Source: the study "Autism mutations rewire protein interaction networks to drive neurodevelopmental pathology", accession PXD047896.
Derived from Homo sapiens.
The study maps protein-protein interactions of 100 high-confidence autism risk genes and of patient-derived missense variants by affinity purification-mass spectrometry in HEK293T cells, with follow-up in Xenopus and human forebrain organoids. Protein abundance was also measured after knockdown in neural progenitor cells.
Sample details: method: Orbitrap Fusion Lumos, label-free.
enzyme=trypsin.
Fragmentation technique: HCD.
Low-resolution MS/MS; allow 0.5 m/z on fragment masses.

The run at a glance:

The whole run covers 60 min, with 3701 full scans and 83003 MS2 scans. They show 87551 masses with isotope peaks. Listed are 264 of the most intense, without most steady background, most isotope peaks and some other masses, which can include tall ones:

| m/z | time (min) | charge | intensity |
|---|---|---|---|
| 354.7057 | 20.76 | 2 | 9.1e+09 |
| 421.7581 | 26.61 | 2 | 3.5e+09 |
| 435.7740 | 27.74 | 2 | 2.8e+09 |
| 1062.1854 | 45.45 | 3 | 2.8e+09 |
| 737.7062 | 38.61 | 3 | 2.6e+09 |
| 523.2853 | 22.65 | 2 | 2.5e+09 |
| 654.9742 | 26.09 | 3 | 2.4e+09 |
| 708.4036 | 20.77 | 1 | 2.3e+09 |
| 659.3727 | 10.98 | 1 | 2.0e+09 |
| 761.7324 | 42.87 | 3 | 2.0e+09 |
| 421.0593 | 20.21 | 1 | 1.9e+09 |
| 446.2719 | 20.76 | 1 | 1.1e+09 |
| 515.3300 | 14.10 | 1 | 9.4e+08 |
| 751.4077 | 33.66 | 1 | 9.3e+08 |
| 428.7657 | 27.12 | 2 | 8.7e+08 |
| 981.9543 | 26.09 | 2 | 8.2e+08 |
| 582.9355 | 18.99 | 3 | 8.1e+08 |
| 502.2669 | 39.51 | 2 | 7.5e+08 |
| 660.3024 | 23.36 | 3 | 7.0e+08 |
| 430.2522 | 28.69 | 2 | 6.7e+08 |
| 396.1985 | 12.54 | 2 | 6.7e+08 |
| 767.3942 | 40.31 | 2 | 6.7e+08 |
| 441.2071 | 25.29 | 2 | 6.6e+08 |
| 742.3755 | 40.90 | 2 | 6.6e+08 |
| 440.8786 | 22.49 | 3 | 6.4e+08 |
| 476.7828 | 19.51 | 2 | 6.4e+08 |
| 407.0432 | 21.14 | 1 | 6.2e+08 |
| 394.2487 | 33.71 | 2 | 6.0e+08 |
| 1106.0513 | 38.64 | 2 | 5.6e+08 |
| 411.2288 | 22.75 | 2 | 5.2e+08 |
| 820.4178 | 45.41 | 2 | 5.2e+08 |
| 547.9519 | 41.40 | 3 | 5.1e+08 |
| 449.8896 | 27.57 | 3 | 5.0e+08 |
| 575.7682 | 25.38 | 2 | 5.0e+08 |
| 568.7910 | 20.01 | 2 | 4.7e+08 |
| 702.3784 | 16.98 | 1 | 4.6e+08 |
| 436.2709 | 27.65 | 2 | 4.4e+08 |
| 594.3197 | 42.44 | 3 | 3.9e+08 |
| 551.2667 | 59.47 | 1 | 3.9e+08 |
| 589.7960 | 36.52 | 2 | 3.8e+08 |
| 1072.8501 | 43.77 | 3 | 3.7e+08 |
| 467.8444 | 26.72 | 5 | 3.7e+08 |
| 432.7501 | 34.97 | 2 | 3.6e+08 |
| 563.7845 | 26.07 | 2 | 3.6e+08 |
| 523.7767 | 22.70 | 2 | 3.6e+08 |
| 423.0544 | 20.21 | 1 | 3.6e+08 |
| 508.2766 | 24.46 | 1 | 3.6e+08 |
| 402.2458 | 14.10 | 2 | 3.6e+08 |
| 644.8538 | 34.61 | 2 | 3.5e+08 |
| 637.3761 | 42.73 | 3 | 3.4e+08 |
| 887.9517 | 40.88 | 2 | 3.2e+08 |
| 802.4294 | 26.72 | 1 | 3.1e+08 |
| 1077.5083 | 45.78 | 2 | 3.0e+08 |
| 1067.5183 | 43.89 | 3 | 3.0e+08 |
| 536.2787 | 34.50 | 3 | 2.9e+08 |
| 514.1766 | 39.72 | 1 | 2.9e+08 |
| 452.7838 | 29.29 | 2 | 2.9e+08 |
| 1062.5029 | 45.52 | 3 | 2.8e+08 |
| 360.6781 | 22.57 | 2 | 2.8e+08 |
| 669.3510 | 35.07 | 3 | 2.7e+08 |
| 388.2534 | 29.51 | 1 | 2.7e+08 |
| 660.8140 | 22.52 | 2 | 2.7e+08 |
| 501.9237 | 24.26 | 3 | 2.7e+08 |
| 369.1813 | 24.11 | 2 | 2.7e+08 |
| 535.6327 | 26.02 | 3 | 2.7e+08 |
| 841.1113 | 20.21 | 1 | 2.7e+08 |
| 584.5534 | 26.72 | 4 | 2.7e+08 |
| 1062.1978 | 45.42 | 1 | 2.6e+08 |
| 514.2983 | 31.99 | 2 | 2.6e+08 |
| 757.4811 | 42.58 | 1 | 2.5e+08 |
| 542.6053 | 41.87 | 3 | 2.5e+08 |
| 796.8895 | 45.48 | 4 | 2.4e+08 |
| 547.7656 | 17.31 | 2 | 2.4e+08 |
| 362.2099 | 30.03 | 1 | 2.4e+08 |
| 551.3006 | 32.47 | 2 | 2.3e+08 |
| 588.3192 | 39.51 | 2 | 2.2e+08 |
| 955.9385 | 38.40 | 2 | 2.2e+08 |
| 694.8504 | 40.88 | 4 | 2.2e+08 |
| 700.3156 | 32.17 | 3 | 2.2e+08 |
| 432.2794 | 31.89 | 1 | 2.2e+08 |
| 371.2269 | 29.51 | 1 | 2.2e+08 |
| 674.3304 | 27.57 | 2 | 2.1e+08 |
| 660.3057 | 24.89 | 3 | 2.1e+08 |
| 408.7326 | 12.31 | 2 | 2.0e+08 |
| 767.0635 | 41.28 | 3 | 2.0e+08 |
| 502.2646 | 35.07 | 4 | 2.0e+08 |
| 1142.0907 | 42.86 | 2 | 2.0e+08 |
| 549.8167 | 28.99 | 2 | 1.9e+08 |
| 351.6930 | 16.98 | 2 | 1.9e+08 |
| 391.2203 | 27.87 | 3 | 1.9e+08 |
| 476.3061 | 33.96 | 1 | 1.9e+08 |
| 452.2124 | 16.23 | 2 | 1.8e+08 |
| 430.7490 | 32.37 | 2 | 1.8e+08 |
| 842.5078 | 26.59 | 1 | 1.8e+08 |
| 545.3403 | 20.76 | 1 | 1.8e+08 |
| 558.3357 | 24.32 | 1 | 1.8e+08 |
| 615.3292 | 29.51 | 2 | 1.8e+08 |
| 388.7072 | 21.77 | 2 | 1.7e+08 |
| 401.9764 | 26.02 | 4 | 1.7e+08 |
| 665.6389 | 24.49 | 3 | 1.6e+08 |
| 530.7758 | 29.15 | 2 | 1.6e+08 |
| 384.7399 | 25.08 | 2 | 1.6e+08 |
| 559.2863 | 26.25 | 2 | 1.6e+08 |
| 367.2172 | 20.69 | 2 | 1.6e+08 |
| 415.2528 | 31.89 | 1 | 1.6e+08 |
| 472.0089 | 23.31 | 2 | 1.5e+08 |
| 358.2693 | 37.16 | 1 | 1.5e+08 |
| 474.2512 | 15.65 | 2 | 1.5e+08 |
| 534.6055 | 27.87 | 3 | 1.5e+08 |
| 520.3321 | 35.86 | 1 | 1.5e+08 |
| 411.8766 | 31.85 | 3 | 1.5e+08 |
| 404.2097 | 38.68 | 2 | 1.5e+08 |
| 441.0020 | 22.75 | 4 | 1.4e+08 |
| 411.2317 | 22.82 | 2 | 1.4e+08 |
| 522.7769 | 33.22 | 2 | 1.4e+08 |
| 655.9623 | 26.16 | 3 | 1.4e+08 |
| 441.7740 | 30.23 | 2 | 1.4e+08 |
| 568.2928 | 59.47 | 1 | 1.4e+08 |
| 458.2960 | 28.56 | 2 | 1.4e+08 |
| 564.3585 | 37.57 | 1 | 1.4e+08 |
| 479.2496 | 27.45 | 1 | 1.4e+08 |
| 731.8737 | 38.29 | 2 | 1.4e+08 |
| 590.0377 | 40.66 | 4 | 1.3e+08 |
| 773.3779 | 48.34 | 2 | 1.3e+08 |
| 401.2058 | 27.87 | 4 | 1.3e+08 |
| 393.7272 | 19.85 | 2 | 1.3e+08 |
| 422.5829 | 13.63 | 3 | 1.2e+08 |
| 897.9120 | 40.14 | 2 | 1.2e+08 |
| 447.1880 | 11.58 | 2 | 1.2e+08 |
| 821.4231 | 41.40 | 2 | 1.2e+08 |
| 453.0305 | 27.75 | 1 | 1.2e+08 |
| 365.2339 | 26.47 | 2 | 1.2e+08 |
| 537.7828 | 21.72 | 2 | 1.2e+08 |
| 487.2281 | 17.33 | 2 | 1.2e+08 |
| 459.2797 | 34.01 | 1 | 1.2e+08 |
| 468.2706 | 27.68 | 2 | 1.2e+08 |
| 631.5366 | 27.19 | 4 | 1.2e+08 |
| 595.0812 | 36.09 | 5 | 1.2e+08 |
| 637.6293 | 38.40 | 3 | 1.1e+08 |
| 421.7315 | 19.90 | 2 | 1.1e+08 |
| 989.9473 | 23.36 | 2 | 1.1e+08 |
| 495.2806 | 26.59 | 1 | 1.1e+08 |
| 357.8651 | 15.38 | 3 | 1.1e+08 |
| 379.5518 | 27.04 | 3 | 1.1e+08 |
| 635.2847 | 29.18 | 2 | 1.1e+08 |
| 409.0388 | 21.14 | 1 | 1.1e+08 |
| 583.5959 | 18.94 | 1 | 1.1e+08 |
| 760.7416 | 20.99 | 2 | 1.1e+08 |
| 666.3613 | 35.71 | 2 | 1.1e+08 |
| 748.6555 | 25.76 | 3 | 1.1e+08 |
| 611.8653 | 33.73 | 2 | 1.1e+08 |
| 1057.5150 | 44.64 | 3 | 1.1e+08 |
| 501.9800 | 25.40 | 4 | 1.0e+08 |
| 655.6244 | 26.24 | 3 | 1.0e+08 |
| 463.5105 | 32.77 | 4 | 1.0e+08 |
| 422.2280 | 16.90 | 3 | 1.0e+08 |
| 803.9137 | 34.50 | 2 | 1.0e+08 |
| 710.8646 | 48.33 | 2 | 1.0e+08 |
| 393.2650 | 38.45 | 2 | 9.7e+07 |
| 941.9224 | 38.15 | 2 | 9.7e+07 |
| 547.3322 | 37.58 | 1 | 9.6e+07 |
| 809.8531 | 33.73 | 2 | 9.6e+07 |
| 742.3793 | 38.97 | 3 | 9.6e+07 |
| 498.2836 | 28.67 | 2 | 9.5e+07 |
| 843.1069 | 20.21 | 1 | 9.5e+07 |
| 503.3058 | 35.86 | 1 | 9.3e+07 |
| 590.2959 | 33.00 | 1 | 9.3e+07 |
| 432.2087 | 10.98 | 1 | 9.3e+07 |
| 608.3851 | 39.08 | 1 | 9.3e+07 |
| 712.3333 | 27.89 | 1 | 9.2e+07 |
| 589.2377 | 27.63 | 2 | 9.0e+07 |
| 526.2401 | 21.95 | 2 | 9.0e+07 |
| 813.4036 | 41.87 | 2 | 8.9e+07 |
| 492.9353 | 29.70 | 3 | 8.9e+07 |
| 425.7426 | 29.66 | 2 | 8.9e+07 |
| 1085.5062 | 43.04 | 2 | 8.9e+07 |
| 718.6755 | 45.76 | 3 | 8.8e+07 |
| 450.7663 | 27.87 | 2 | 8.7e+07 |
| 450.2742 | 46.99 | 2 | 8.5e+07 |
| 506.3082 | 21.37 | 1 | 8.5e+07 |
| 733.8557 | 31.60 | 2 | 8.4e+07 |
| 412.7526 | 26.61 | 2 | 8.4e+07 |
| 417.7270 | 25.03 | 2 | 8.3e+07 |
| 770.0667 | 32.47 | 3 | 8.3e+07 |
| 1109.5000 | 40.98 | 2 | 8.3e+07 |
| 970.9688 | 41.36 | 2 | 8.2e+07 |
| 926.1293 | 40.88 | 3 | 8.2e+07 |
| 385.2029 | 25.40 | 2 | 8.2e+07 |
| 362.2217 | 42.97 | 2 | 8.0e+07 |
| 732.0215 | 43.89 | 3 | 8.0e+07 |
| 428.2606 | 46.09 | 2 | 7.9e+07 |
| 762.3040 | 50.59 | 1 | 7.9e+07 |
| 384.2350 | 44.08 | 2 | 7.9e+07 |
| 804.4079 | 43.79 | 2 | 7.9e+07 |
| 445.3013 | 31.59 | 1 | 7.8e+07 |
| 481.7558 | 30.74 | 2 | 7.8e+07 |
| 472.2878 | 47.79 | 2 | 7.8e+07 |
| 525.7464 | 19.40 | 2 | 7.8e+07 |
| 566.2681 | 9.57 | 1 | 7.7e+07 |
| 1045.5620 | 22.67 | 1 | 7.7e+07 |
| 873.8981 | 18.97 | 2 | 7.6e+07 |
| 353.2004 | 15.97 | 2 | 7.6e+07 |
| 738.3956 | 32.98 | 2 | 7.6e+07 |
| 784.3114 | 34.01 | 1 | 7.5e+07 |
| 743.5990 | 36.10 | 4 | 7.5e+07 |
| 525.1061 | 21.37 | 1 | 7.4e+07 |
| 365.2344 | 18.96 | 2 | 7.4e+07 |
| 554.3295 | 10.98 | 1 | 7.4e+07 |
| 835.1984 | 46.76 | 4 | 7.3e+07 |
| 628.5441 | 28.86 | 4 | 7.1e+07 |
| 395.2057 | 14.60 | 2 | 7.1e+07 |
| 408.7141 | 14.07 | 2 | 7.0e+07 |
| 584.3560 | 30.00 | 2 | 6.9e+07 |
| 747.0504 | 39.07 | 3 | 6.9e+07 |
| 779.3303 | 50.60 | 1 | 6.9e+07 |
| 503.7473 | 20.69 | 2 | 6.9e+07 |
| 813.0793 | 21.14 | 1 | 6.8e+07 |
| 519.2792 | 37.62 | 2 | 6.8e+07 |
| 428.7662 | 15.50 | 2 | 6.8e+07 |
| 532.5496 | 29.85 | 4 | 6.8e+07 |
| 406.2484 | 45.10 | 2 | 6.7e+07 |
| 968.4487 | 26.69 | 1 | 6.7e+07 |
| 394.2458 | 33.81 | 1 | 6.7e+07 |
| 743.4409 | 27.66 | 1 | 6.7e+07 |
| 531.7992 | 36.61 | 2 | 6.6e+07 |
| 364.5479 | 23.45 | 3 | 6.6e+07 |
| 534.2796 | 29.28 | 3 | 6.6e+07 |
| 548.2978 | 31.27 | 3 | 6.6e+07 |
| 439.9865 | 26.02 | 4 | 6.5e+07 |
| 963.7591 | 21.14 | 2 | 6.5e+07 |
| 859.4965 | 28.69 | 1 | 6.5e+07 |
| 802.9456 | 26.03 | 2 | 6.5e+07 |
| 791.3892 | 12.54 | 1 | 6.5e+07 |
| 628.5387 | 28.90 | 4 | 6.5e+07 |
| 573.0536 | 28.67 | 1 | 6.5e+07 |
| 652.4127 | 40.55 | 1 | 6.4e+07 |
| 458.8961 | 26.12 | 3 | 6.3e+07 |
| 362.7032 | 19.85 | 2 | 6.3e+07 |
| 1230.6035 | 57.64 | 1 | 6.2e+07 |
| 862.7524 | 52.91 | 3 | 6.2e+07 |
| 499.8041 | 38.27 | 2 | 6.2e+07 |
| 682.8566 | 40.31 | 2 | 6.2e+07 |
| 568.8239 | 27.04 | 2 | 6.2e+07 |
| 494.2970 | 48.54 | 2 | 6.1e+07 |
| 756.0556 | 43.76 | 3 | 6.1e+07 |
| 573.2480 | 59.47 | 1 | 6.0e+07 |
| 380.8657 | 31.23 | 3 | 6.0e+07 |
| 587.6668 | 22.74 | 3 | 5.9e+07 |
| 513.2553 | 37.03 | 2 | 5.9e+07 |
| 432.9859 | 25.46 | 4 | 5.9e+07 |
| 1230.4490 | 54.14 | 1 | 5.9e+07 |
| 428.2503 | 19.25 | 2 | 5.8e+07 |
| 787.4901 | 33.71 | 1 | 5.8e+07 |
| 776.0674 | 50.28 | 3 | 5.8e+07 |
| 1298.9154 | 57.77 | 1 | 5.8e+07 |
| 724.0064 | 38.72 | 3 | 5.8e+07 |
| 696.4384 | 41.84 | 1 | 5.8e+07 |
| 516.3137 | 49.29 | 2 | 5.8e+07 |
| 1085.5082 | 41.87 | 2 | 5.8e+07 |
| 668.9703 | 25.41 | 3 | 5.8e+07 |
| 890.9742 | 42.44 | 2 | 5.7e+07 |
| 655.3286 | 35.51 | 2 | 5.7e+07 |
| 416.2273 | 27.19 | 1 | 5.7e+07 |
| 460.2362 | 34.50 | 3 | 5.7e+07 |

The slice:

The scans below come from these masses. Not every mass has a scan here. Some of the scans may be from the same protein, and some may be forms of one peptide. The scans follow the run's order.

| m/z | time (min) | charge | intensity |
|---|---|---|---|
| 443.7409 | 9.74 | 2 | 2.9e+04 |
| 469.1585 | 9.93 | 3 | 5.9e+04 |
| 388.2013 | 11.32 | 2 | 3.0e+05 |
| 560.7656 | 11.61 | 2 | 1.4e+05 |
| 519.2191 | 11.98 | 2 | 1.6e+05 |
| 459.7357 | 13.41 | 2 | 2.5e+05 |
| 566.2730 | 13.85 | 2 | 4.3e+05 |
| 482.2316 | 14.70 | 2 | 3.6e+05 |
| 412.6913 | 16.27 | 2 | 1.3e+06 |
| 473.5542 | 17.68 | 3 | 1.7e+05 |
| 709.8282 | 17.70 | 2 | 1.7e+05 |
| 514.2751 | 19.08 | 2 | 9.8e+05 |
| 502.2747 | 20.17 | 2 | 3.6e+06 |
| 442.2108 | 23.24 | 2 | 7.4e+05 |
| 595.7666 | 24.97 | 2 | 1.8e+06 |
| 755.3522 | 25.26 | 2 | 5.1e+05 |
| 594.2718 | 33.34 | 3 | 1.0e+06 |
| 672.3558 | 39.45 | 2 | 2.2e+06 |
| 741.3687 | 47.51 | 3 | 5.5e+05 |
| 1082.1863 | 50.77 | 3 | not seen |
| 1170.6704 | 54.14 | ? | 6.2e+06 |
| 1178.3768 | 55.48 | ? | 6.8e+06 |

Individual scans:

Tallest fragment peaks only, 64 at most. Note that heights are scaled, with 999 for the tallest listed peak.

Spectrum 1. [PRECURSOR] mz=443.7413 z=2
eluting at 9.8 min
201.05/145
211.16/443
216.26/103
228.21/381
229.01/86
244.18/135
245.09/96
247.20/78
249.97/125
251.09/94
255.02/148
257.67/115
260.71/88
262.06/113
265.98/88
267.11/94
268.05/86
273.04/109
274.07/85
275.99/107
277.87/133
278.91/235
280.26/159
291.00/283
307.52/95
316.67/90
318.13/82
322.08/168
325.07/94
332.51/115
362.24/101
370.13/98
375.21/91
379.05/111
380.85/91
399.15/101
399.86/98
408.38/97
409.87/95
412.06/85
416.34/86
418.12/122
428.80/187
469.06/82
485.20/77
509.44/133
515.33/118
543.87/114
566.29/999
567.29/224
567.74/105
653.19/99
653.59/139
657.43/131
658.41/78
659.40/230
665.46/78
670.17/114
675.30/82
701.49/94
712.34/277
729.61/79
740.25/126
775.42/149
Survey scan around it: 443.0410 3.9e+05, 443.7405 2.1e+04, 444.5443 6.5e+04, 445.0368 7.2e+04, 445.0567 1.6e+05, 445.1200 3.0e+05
Labelled peaks: 659.40 y7, 228.21 b2, 325.07 b3, 509.44 b5, 566.29 b6, 211.16 b2-NH3, 567.29 b6 iso1
Matches:
1. ARPPSGSSK (confidence 0.99)

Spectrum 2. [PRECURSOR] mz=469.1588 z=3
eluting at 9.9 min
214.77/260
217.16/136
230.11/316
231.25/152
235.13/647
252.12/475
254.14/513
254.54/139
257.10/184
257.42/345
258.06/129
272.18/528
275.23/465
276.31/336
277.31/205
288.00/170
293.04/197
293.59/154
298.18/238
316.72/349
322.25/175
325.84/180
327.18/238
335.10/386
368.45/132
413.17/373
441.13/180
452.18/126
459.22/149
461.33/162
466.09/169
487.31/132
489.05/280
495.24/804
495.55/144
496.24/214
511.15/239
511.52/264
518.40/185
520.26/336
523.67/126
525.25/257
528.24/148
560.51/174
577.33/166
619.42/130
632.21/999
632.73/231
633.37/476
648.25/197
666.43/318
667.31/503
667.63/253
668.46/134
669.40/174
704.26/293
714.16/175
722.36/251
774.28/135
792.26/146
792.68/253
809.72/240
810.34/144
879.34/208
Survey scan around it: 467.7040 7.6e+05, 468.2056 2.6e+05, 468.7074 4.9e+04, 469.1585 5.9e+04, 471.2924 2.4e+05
Labelled peaks: 335.10 y2, 495.24 y3, 632.21 y4, 316.72 y4++, 792.26 y5, 879.34 y6, 252.12 b2, 774.28 b6, 235.13 b2-NH3
Matches:
1. NHC(cam)DSC(cam)HC(cam)C(cam)R (confidence 0.90)

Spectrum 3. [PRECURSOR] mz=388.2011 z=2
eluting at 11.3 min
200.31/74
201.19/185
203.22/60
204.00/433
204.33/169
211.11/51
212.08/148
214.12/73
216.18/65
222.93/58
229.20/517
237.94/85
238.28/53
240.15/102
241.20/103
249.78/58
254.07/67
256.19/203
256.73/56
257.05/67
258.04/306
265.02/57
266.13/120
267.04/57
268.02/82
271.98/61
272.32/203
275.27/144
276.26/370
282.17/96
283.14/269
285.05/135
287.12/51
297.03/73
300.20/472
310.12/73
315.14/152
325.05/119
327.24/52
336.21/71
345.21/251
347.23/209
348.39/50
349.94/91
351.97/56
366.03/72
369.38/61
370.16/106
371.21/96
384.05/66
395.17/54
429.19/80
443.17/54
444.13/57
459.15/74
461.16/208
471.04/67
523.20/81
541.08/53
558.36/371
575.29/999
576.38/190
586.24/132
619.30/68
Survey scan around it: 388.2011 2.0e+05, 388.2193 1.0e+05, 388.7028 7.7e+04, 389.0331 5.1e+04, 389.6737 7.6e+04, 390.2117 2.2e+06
Labelled peaks: 276.26 y2, 347.23 y3, 461.16 y4, 575.29 y5, 201.19 b2, 315.14 b3, 429.19 b4, 287.12 a3, 576.38 y5 iso1
Matches:
1. SINNAEK (confidence 0.55)
2. another sequence or form (confidence 0.45)

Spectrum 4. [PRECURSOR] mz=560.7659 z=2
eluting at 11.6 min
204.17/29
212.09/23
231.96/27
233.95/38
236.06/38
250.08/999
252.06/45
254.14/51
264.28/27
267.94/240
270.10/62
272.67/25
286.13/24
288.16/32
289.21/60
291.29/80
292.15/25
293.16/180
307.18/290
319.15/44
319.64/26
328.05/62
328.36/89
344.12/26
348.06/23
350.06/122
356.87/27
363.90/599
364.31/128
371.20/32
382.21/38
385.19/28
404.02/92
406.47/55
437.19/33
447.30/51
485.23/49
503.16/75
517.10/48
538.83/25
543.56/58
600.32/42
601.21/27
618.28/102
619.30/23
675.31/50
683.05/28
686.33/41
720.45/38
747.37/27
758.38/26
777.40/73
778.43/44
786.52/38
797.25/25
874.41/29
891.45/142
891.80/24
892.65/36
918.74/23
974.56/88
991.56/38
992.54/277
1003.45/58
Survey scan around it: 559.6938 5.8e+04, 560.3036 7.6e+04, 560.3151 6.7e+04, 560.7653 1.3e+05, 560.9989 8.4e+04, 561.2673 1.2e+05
Labelled peaks: 307.18 y2, 406.47 y3, 720.45 y6, 777.40 y7, 891.45 y8, 992.54 y9, 344.12 b3, 618.28 b6, 974.56 b9, 289.21 y2-H2O, 874.41 y8-NH3, 212.09 b2-H2O, 600.32 b6-H2O, 619.30 b6 iso1, 778.43 y7 iso1
Matches:
1. KTNGGC(cam)PVC(cam)K (confidence 0.99)

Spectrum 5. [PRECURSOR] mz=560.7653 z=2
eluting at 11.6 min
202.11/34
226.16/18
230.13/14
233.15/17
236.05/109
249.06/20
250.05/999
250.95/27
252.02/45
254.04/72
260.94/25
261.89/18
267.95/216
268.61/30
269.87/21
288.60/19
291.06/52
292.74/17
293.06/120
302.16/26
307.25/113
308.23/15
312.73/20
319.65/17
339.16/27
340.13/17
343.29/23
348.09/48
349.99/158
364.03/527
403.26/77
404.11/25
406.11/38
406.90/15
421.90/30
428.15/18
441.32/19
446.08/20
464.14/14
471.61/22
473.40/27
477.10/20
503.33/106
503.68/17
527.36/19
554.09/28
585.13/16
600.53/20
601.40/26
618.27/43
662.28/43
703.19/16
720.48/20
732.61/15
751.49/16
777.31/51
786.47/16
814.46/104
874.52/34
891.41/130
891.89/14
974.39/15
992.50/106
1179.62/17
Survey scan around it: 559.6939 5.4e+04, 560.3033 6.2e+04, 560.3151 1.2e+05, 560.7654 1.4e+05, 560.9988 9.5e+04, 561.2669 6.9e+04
Same precursor as scan 4 and at about the same time. Shared peaks include scan 4's b6, y2, y3, y6, y7, y8 and y9.
Labelled peaks: 307.25 y2, 406.11 y3, 503.33 y4, 720.48 y6, 777.31 y7, 891.41 y8, 992.50 y9, 618.27 b6, 814.46 b8, 601.40 b6-NH3, 202.11 a2
Matches:
1. KTNGGC(cam)PVC(cam)K (confidence 0.99)

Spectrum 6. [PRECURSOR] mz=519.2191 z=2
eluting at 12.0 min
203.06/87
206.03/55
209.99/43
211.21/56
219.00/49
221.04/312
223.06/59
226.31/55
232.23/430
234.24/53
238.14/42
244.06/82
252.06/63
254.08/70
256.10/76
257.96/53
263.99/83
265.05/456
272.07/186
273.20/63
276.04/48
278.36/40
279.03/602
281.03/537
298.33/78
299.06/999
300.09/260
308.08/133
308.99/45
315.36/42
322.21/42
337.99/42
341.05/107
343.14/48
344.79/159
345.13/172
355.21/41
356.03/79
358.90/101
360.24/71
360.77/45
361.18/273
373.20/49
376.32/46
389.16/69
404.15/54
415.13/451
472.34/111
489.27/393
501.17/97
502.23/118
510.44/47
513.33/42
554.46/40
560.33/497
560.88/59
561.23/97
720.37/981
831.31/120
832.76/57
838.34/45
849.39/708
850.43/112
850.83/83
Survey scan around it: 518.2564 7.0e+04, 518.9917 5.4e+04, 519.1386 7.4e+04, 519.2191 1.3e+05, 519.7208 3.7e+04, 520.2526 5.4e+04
Labelled peaks: 232.23 y2, 361.18 y3, 489.27 y4, 560.33 y5, 281.03 y5++, 720.37 y6, 360.77 y6++, 849.39 y7, 343.14 y3-H2O, 472.34 y4-NH3, 831.31 y7-H2O, 850.43 y7 iso1
Matches:
1. STEC(cam)AQEGR (confidence 0.99)

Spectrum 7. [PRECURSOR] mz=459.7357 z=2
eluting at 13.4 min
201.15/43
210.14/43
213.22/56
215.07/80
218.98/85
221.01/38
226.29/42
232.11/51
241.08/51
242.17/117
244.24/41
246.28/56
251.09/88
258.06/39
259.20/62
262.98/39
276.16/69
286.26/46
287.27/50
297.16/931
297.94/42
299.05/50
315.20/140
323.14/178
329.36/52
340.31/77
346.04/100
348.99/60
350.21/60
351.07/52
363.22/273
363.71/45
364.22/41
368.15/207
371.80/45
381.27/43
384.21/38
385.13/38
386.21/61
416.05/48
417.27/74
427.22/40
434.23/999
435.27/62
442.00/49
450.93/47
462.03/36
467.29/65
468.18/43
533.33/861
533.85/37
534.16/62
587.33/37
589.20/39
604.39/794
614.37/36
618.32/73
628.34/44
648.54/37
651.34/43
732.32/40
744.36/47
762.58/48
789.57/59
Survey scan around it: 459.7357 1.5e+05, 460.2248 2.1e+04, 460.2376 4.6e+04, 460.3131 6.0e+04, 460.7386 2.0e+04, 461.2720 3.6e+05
Labelled peaks: 276.16 y2, 363.22 y3, 434.23 y4, 533.33 y5, 604.39 y6, 315.20 b3, 386.21 b4, 744.36 b8, 259.20 y2-NH3, 417.27 y4-NH3, 587.33 y6-NH3, 297.16 b3-H2O, 368.15 b4-H2O, 467.29 b5-H2O, 287.27 a3, 435.27 y4 iso1
Matches:
1. EGQAVASTR (confidence 0.99)

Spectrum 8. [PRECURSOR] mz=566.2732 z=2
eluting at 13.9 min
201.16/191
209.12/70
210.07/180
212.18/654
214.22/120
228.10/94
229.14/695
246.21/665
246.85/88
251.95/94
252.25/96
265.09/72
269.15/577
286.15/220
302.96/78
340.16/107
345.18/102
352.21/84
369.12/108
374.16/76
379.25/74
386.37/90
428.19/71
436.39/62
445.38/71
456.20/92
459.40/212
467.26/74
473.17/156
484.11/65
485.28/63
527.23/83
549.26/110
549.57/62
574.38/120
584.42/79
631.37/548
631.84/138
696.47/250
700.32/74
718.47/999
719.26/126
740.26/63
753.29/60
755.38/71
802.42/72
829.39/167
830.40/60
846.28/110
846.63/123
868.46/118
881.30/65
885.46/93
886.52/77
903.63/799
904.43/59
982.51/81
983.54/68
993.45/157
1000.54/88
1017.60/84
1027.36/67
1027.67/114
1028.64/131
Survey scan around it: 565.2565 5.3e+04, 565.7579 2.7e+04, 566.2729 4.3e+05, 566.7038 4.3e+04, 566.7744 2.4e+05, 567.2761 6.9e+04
Labelled peaks: 246.21 y2, 345.18 y3, 459.40 y4, 574.38 y5, 631.37 y6, 718.47 y7, 846.63 y8, 903.63 y9, 1017.60 y10, 229.14 b2, 286.15 b3, 700.32 y7-H2O, 885.46 y9-H2O, 1000.54 y10-NH3, 212.18 b2-NH3, 269.15 b3-NH3, 868.46 b9-H2O, 201.16 a2
Matches:
1. NNGQSGDNVVK (confidence 0.99)

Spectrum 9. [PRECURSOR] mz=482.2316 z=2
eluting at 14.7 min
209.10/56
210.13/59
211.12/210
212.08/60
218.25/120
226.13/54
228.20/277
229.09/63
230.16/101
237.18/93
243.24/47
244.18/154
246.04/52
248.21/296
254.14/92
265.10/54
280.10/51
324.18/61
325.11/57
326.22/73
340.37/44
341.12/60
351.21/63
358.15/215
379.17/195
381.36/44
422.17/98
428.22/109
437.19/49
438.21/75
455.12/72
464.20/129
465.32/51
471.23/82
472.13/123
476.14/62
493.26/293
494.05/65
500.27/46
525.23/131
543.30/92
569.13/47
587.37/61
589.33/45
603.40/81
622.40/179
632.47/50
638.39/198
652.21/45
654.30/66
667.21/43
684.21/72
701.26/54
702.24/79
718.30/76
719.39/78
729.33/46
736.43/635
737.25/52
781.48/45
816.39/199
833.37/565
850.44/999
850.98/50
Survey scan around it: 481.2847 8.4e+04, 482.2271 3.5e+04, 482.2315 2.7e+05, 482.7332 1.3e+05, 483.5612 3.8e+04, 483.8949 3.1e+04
Labelled peaks: 248.21 y2, 379.17 y3, 493.26 y4, 622.40 y5, 736.43 y6, 850.44 y7, 228.20 b2, 471.23 b4, 230.16 y2-H2O, 718.30 y6-H2O, 719.39 y6-NH3, 833.37 y7-NH3, 210.13 b2-H2O, 211.12 b2-NH3, 324.18 b3-H2O, 737.25 y6 iso1
Matches:
1. INNENMTK (confidence 0.99)

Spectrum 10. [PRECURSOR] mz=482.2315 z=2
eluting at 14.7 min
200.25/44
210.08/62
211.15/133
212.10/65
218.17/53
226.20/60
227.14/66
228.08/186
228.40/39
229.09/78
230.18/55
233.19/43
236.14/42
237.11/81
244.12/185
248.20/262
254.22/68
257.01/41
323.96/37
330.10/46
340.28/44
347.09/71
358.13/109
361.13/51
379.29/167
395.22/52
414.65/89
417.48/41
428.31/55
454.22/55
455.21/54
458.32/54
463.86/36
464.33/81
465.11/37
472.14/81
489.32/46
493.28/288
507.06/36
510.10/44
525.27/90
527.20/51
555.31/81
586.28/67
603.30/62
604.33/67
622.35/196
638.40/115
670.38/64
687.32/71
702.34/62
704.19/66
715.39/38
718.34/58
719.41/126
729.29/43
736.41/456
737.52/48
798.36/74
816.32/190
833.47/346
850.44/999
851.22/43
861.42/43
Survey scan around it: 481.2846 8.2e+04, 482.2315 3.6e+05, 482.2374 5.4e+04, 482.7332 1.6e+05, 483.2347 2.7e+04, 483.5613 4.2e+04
The same precursor as scan 9 and at about the same time. The peaks in common include scan 9's b2, y2, y3, y4, y5, y6 and y7.
Labelled peaks: 248.20 y2, 379.29 y3, 493.28 y4, 622.35 y5, 736.41 y6, 850.44 y7, 228.08 b2, 604.33 y5-H2O, 718.34 y6-H2O, 719.41 y6-NH3, 833.47 y7-NH3, 211.15 b2-NH3, 454.22 b4-NH3, 200.25 a2, 737.52 y6 iso1
Matches:
1. INNENMTK (confidence 0.99)

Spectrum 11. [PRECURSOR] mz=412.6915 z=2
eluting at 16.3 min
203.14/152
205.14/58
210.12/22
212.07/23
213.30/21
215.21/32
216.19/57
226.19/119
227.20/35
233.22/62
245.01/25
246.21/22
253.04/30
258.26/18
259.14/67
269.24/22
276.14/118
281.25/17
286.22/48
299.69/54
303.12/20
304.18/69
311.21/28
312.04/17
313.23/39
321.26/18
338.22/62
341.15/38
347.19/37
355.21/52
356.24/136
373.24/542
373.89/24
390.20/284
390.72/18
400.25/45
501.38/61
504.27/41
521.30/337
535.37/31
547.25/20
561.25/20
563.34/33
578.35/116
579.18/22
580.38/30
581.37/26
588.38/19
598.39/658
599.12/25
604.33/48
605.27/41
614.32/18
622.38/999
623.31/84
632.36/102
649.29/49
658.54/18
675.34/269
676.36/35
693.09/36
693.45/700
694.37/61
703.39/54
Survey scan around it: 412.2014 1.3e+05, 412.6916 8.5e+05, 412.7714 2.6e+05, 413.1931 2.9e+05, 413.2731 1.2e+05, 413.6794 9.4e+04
Labelled peaks: 390.20 y3, 521.30 y4, 622.38 y5, 693.45 y6, 203.14 b2, 304.18 b3, 259.14 y2-NH3, 373.24 y3-NH3, 504.27 y4-NH3, 604.33 y5-H2O, 675.34 y6-H2O, 286.22 b3-H2O, 632.36 b6-H2O, 276.14 a3 or y2, 623.31 y5 iso1, 694.37 y6 iso1
Matches:
1. MATMNTR (confidence 0.99)

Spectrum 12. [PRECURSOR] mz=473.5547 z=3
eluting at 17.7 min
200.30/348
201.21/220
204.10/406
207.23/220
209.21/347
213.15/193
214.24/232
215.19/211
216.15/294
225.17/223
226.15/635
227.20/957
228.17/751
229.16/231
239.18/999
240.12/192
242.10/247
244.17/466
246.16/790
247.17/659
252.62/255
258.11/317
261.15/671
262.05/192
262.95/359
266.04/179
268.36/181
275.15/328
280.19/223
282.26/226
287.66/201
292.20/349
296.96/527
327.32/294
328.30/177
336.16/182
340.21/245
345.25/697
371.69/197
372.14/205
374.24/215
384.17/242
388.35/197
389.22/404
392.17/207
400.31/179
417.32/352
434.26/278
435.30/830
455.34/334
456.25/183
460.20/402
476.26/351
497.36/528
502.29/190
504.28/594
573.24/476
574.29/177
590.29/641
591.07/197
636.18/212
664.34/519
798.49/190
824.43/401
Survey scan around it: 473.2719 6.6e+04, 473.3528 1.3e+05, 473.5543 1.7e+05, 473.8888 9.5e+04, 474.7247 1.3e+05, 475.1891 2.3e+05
Labelled peaks: 261.15 y2, 389.22 y3, 476.26 y4, 590.29 y5, 824.43 y7, 239.18 b2, 336.16 b3, 435.30 b4
Matches:
1. HTPVC(cam)SFNSQNK (confidence 0.99)

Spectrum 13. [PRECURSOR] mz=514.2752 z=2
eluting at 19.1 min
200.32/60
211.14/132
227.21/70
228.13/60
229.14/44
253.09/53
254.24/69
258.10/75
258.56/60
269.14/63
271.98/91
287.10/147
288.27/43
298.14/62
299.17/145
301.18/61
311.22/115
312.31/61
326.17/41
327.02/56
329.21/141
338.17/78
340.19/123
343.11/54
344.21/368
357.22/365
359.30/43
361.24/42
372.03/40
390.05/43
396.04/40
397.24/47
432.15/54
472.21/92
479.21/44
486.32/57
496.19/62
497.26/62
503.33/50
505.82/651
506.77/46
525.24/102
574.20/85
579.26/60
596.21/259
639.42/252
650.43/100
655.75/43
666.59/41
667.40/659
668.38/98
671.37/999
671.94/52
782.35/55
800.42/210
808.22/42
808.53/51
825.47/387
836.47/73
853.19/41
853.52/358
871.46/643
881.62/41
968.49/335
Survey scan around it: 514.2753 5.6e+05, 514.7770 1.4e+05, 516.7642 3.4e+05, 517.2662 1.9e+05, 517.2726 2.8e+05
Labelled peaks: 361.24 y2, 432.15 y3, 503.33 y4, 574.20 y5, 671.37 y6, 800.42 y7, 871.46 y8, 357.22 b3, 525.24 b5, 596.21 b6, 667.40 b7, 853.52 b8, 343.11 y2-H2O, 344.21 y2-NH3, 486.32 y4-NH3, 782.35 y7-H2O, 211.14 b2-NH3, 340.19 b3-NH3, 579.26 b6-NH3, 650.43 b7-NH3, 836.47 b8-NH3, 329.21 a3, 639.42 a7, 668.38 b7 iso1
Matches:
1. RAEPAAAWR (confidence 0.99)

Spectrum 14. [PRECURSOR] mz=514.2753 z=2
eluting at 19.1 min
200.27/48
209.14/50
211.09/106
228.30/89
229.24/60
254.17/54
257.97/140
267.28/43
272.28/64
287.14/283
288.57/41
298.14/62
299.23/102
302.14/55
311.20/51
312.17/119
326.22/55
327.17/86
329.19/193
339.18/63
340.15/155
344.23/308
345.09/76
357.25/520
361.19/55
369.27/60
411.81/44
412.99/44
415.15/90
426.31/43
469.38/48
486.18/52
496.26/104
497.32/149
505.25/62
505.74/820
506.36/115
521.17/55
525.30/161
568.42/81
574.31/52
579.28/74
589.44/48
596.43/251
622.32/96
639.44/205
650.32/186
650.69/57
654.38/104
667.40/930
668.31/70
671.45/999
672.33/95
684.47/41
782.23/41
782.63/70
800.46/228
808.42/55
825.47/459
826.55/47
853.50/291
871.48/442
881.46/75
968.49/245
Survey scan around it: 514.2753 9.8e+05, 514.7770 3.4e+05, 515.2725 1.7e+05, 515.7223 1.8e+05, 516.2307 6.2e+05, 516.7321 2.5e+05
Same precursor as scan 13 and at about the same time. Shared peaks include scan 13's b6, b7, b8, y2, y5, y6, y7 and y8.
Labelled peaks: 361.19 y2, 574.31 y5, 671.45 y6, 800.46 y7, 871.48 y8, 228.30 b2, 357.25 b3, 525.30 b5, 596.43 b6, 667.40 b7, 853.50 b8, 344.23 y2-NH3, 654.38 y6-NH3, 211.09 b2-NH3, 339.18 b3-H2O, 340.15 b3-NH3, 579.28 b6-NH3, 650.32 b7-NH3, 200.27 a2, 329.19 a3, 426.31 a4, 497.32 a5, 568.42 a6, 639.44 a7, 505.74 parent-H2O++, 668.31 b7 iso1, 672.33 y6 iso1
Matches:
1. RAEPAAAWR (confidence 0.99)

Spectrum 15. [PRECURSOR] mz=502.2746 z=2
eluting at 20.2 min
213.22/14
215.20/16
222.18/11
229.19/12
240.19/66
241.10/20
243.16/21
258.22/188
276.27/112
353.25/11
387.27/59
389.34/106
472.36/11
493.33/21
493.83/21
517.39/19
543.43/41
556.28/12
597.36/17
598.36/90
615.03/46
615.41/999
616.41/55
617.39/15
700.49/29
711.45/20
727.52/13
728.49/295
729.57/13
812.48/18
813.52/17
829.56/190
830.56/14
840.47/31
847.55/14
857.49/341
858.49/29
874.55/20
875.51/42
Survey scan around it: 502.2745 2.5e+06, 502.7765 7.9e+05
Labelled peaks: 276.27 y2, 874.55 y7, 258.22 b2, 387.27 b3, 728.49 b6, 857.49 b7, 240.19 b2-H2O, 840.47 b7-NH3, 700.49 a6, 829.56 a7, 493.33 parent-H2O++, 729.57 b6 iso1, 858.49 b7 iso1
Matches:
1. EKEKVNEK (confidence 0.65)
2. another sequence or form (confidence 0.35)

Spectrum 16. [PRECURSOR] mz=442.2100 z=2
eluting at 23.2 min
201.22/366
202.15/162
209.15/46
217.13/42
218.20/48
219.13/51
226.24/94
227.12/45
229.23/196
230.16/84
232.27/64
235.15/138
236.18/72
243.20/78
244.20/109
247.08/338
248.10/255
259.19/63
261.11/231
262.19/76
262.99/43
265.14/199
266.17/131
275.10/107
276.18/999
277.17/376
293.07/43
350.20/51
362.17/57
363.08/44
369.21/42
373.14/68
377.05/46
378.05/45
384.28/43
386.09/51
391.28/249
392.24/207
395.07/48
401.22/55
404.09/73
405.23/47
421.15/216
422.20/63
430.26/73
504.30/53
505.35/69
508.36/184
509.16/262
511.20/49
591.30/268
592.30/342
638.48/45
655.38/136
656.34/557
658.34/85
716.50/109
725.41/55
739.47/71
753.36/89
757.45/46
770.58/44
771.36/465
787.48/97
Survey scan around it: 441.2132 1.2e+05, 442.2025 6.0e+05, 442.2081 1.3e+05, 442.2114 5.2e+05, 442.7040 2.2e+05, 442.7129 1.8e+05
Labelled peaks: no assignments
Matches: no confident match

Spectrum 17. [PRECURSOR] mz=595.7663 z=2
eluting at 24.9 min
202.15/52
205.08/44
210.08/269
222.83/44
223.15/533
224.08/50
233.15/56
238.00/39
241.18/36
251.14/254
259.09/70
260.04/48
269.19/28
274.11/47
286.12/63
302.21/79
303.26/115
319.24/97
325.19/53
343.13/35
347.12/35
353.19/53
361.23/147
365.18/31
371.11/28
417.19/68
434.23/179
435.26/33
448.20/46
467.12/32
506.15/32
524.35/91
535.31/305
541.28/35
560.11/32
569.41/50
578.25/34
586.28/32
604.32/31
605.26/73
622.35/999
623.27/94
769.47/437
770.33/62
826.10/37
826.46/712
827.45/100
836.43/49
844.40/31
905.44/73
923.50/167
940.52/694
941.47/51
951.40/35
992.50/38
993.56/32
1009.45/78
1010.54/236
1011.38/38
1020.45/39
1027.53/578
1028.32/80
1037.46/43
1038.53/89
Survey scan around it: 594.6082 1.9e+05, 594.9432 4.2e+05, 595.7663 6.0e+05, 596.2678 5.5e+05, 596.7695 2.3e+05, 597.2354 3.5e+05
Labelled peaks: 303.26 y2, 434.23 y3, 535.31 y4, 622.35 y5, 769.47 y6, 826.46 y7, 940.52 y8, 1027.53 y9, 251.14 b2, 365.18 b3, 569.41 b5, 286.12 y2-NH3, 417.19 y3-NH3, 604.32 y5-H2O, 923.50 y8-NH3, 1009.45 y9-H2O, 1010.54 y9-NH3, 233.15 b2-H2O, 347.12 b3-H2O, 223.15 a2, 541.28 a5, 435.26 y3 iso1, 623.27 y5 iso1, 770.33 y6 iso1, 827.45 y7 iso1, 941.47 y8 iso1, 1011.38 y9-NH3 iso1
Matches:
1. YSNGFSTMQR (confidence 0.99)

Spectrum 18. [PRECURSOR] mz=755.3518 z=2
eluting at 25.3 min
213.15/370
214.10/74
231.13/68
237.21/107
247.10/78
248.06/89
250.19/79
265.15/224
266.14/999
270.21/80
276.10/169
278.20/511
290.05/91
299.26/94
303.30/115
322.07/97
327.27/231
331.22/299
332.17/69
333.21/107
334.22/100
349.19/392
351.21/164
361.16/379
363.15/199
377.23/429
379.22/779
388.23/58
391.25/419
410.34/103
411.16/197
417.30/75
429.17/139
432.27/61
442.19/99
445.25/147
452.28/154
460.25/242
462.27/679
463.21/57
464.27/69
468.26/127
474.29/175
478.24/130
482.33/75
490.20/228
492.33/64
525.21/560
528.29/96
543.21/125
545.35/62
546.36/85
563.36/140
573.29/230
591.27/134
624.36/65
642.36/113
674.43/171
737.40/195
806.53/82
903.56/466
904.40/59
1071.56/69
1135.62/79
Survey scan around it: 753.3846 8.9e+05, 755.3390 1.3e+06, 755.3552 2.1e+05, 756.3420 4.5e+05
Labelled peaks: no assignments
Matches: no peptide assigned

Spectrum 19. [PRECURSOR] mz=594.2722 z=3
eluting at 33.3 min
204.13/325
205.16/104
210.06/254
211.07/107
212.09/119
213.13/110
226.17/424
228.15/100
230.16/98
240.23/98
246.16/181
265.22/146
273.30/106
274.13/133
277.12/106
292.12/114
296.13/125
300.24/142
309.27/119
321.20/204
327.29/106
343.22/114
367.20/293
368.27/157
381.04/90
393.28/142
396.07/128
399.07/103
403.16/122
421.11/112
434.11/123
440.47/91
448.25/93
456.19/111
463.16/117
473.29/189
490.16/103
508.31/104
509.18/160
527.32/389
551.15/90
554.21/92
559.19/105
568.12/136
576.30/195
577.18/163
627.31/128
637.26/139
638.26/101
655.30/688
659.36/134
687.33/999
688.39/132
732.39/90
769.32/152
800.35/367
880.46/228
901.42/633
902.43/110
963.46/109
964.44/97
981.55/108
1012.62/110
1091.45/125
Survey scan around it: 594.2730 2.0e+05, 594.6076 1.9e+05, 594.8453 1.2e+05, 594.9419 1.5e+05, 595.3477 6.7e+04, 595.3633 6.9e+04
Labelled peaks: 204.13 y2, 367.20 y3, 527.32 y4, 687.33 y5, 800.35 y6, 901.42 y7, 292.12 b2, 655.30 b5, 880.46 b7, 981.55 b8, 509.18 y4-H2O, 274.13 b2-H2O, 403.16 b3-H2O, 637.26 b5-H2O, 963.46 b8-H2O, 393.28 a3, 688.39 y5 iso1, 902.43 y7 iso1
Matches:
1. KYEFSPQTLC(cam)C(cam)YGK (confidence 0.99)

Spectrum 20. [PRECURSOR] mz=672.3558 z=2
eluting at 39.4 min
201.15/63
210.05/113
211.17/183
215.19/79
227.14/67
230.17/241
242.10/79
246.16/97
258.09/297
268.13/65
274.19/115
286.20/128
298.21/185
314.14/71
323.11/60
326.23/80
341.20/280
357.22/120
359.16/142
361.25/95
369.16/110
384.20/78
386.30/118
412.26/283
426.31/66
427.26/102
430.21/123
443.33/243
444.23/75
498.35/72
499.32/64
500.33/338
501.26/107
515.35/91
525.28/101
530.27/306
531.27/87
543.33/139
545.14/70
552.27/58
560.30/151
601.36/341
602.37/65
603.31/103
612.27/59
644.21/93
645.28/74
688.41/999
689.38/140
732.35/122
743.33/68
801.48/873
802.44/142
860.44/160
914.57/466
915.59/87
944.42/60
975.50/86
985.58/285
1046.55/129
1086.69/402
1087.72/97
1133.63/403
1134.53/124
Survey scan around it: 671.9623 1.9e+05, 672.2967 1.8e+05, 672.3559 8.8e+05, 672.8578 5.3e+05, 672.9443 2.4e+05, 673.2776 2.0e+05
Labelled peaks: 386.30 y4, 443.33 y5, 530.27 y6, 601.36 y7, 688.41 y8, 801.48 y9, 914.57 y10, 985.58 y11, 1086.69 y12, 258.09 b2, 359.16 b3, 430.21 b4, 543.33 b5, 743.33 b7, 215.19 y2-NH3, 369.16 y4-NH3, 426.31 y5-NH3, 341.20 b3-H2O, 412.26 b4-H2O, 525.28 b5-H2O, 230.17 a2, 515.35 a5, 444.23 y5 iso1, 531.27 y6 iso1, 602.37 y7 iso1, 689.38 y8 iso1, 802.44 y9 iso1, 915.59 y10 iso1, 1087.72 y12 iso1
Matches:
1. AWTALLSASGPGGR (confidence 0.99)

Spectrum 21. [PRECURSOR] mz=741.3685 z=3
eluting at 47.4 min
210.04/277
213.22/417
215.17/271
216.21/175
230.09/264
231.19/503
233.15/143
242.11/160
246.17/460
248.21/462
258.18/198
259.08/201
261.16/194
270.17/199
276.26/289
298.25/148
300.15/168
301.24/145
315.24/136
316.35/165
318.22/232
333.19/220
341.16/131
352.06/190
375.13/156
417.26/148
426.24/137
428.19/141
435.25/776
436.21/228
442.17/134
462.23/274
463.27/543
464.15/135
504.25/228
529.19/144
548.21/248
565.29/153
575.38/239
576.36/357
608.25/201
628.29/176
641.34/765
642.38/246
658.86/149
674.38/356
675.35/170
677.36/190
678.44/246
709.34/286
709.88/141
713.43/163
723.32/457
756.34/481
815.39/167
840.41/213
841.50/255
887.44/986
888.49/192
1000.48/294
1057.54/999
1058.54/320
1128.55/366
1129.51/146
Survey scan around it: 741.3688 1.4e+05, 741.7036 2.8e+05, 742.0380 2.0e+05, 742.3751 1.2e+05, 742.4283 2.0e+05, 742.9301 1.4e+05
Labelled peaks: 246.17 y2, 375.13 y3, 504.25 y4, 641.34 y5, 756.34 y6, 887.44 y7, 1000.48 y8, 1057.54 y9, 1128.55 y10, 608.25 y11++, 658.86 y12++, 709.34 y13++, 815.39 y15++, 276.26 b2, 333.19 b3, 258.18 b2-H2O, 315.24 b3-H2O, 462.23 b4-H2O, 463.27 b4-NH3, 575.38 b5-H2O, 576.36 b5-NH3, 674.38 b6-H2O, 248.21 a2, 464.15 b4-NH3 iso1, 642.38 y5 iso1, 1058.54 y9 iso1, 1129.51 y10 iso1
Matches:
1. QFGFIVLTTSAGIMDHEEAR (confidence 0.99)

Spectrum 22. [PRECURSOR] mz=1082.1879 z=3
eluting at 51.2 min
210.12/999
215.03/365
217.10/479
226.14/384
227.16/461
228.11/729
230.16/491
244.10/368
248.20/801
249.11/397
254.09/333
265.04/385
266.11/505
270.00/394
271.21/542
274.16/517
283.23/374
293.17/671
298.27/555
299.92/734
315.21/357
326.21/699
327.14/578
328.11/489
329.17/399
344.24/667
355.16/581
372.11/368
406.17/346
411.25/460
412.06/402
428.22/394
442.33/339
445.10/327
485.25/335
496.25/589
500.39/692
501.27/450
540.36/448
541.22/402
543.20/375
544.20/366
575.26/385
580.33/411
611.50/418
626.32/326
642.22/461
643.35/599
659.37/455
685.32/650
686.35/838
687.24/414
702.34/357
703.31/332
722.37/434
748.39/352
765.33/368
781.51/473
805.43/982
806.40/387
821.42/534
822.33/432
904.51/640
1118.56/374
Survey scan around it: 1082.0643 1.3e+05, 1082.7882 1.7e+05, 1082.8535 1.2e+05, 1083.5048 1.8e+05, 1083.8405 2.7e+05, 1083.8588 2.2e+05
Labelled peaks: no assignments
Matches: no reliable match

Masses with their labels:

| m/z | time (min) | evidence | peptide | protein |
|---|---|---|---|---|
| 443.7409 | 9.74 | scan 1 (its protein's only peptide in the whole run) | ARPPSGSSK | ZC3HAV1 (rests on one peptide) |
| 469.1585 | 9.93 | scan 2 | NHC(cam)DSC(cam)HC(cam)C(cam)R | STOX2 |
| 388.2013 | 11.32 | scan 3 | SINNAEK (uncertain) | RPS15A, if the peptide is right |
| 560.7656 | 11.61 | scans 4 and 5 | KTNGGC(cam)PVC(cam)K | CREBBP |
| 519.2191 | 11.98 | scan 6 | STEC(cam)AQEGR | MCM3AP |
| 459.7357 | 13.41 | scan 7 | EGQAVASTR | EVI5L |
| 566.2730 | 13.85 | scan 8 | NNGQSGDNVVK | PCGF5 |
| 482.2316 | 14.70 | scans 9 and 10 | INNENMTK | MCM3AP |
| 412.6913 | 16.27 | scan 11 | MATMNTR | CREBBP |
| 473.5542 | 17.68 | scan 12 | HTPVC(cam)SFNSQNK | MCM3AP |
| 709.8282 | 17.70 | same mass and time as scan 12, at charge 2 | HTPVC(cam)SFNSQNK | MCM3AP |
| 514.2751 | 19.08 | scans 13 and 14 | RAEPAAAWR | FAM53B |
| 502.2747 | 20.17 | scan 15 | EKEKVNEK (uncertain) | - |
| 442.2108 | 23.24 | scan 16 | not assigned | - |
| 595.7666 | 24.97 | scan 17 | YSNGFSTMQR | FAM53B |
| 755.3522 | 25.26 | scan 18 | not assigned | - |
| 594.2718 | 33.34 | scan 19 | KYEFSPQTLC(cam)C(cam)YGK | CREBBP |
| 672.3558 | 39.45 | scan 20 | AWTALLSASGPGGR | FAM53B |
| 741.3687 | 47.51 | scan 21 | QFGFIVLTTSAGIMDHEEAR | RPS15A |
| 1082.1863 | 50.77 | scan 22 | not assigned | - |
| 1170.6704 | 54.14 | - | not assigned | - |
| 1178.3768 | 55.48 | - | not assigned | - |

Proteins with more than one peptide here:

- Scans 4, 5, 11 and 19: 3 peptides of CREB-binding protein (CREBBP, Q92793). These scans cover residues 1203-1216, 1811-1820 and 1869-1875 of its 2442 residues.
- Scans 6, 9, 10 and 12: 3 peptides of Germinal-center associated nuclear protein (MCM3AP, O60318). These scans cover residues 774-781, 977-988 and 1836-1844 of its 1980 residues.
- Scans 13, 14, 17 and 20: 3 peptides of Protein FAM53B (FAM53B, Q14153). These scans cover residues 155-164, 335-348 and 390-398 of its 422 residues.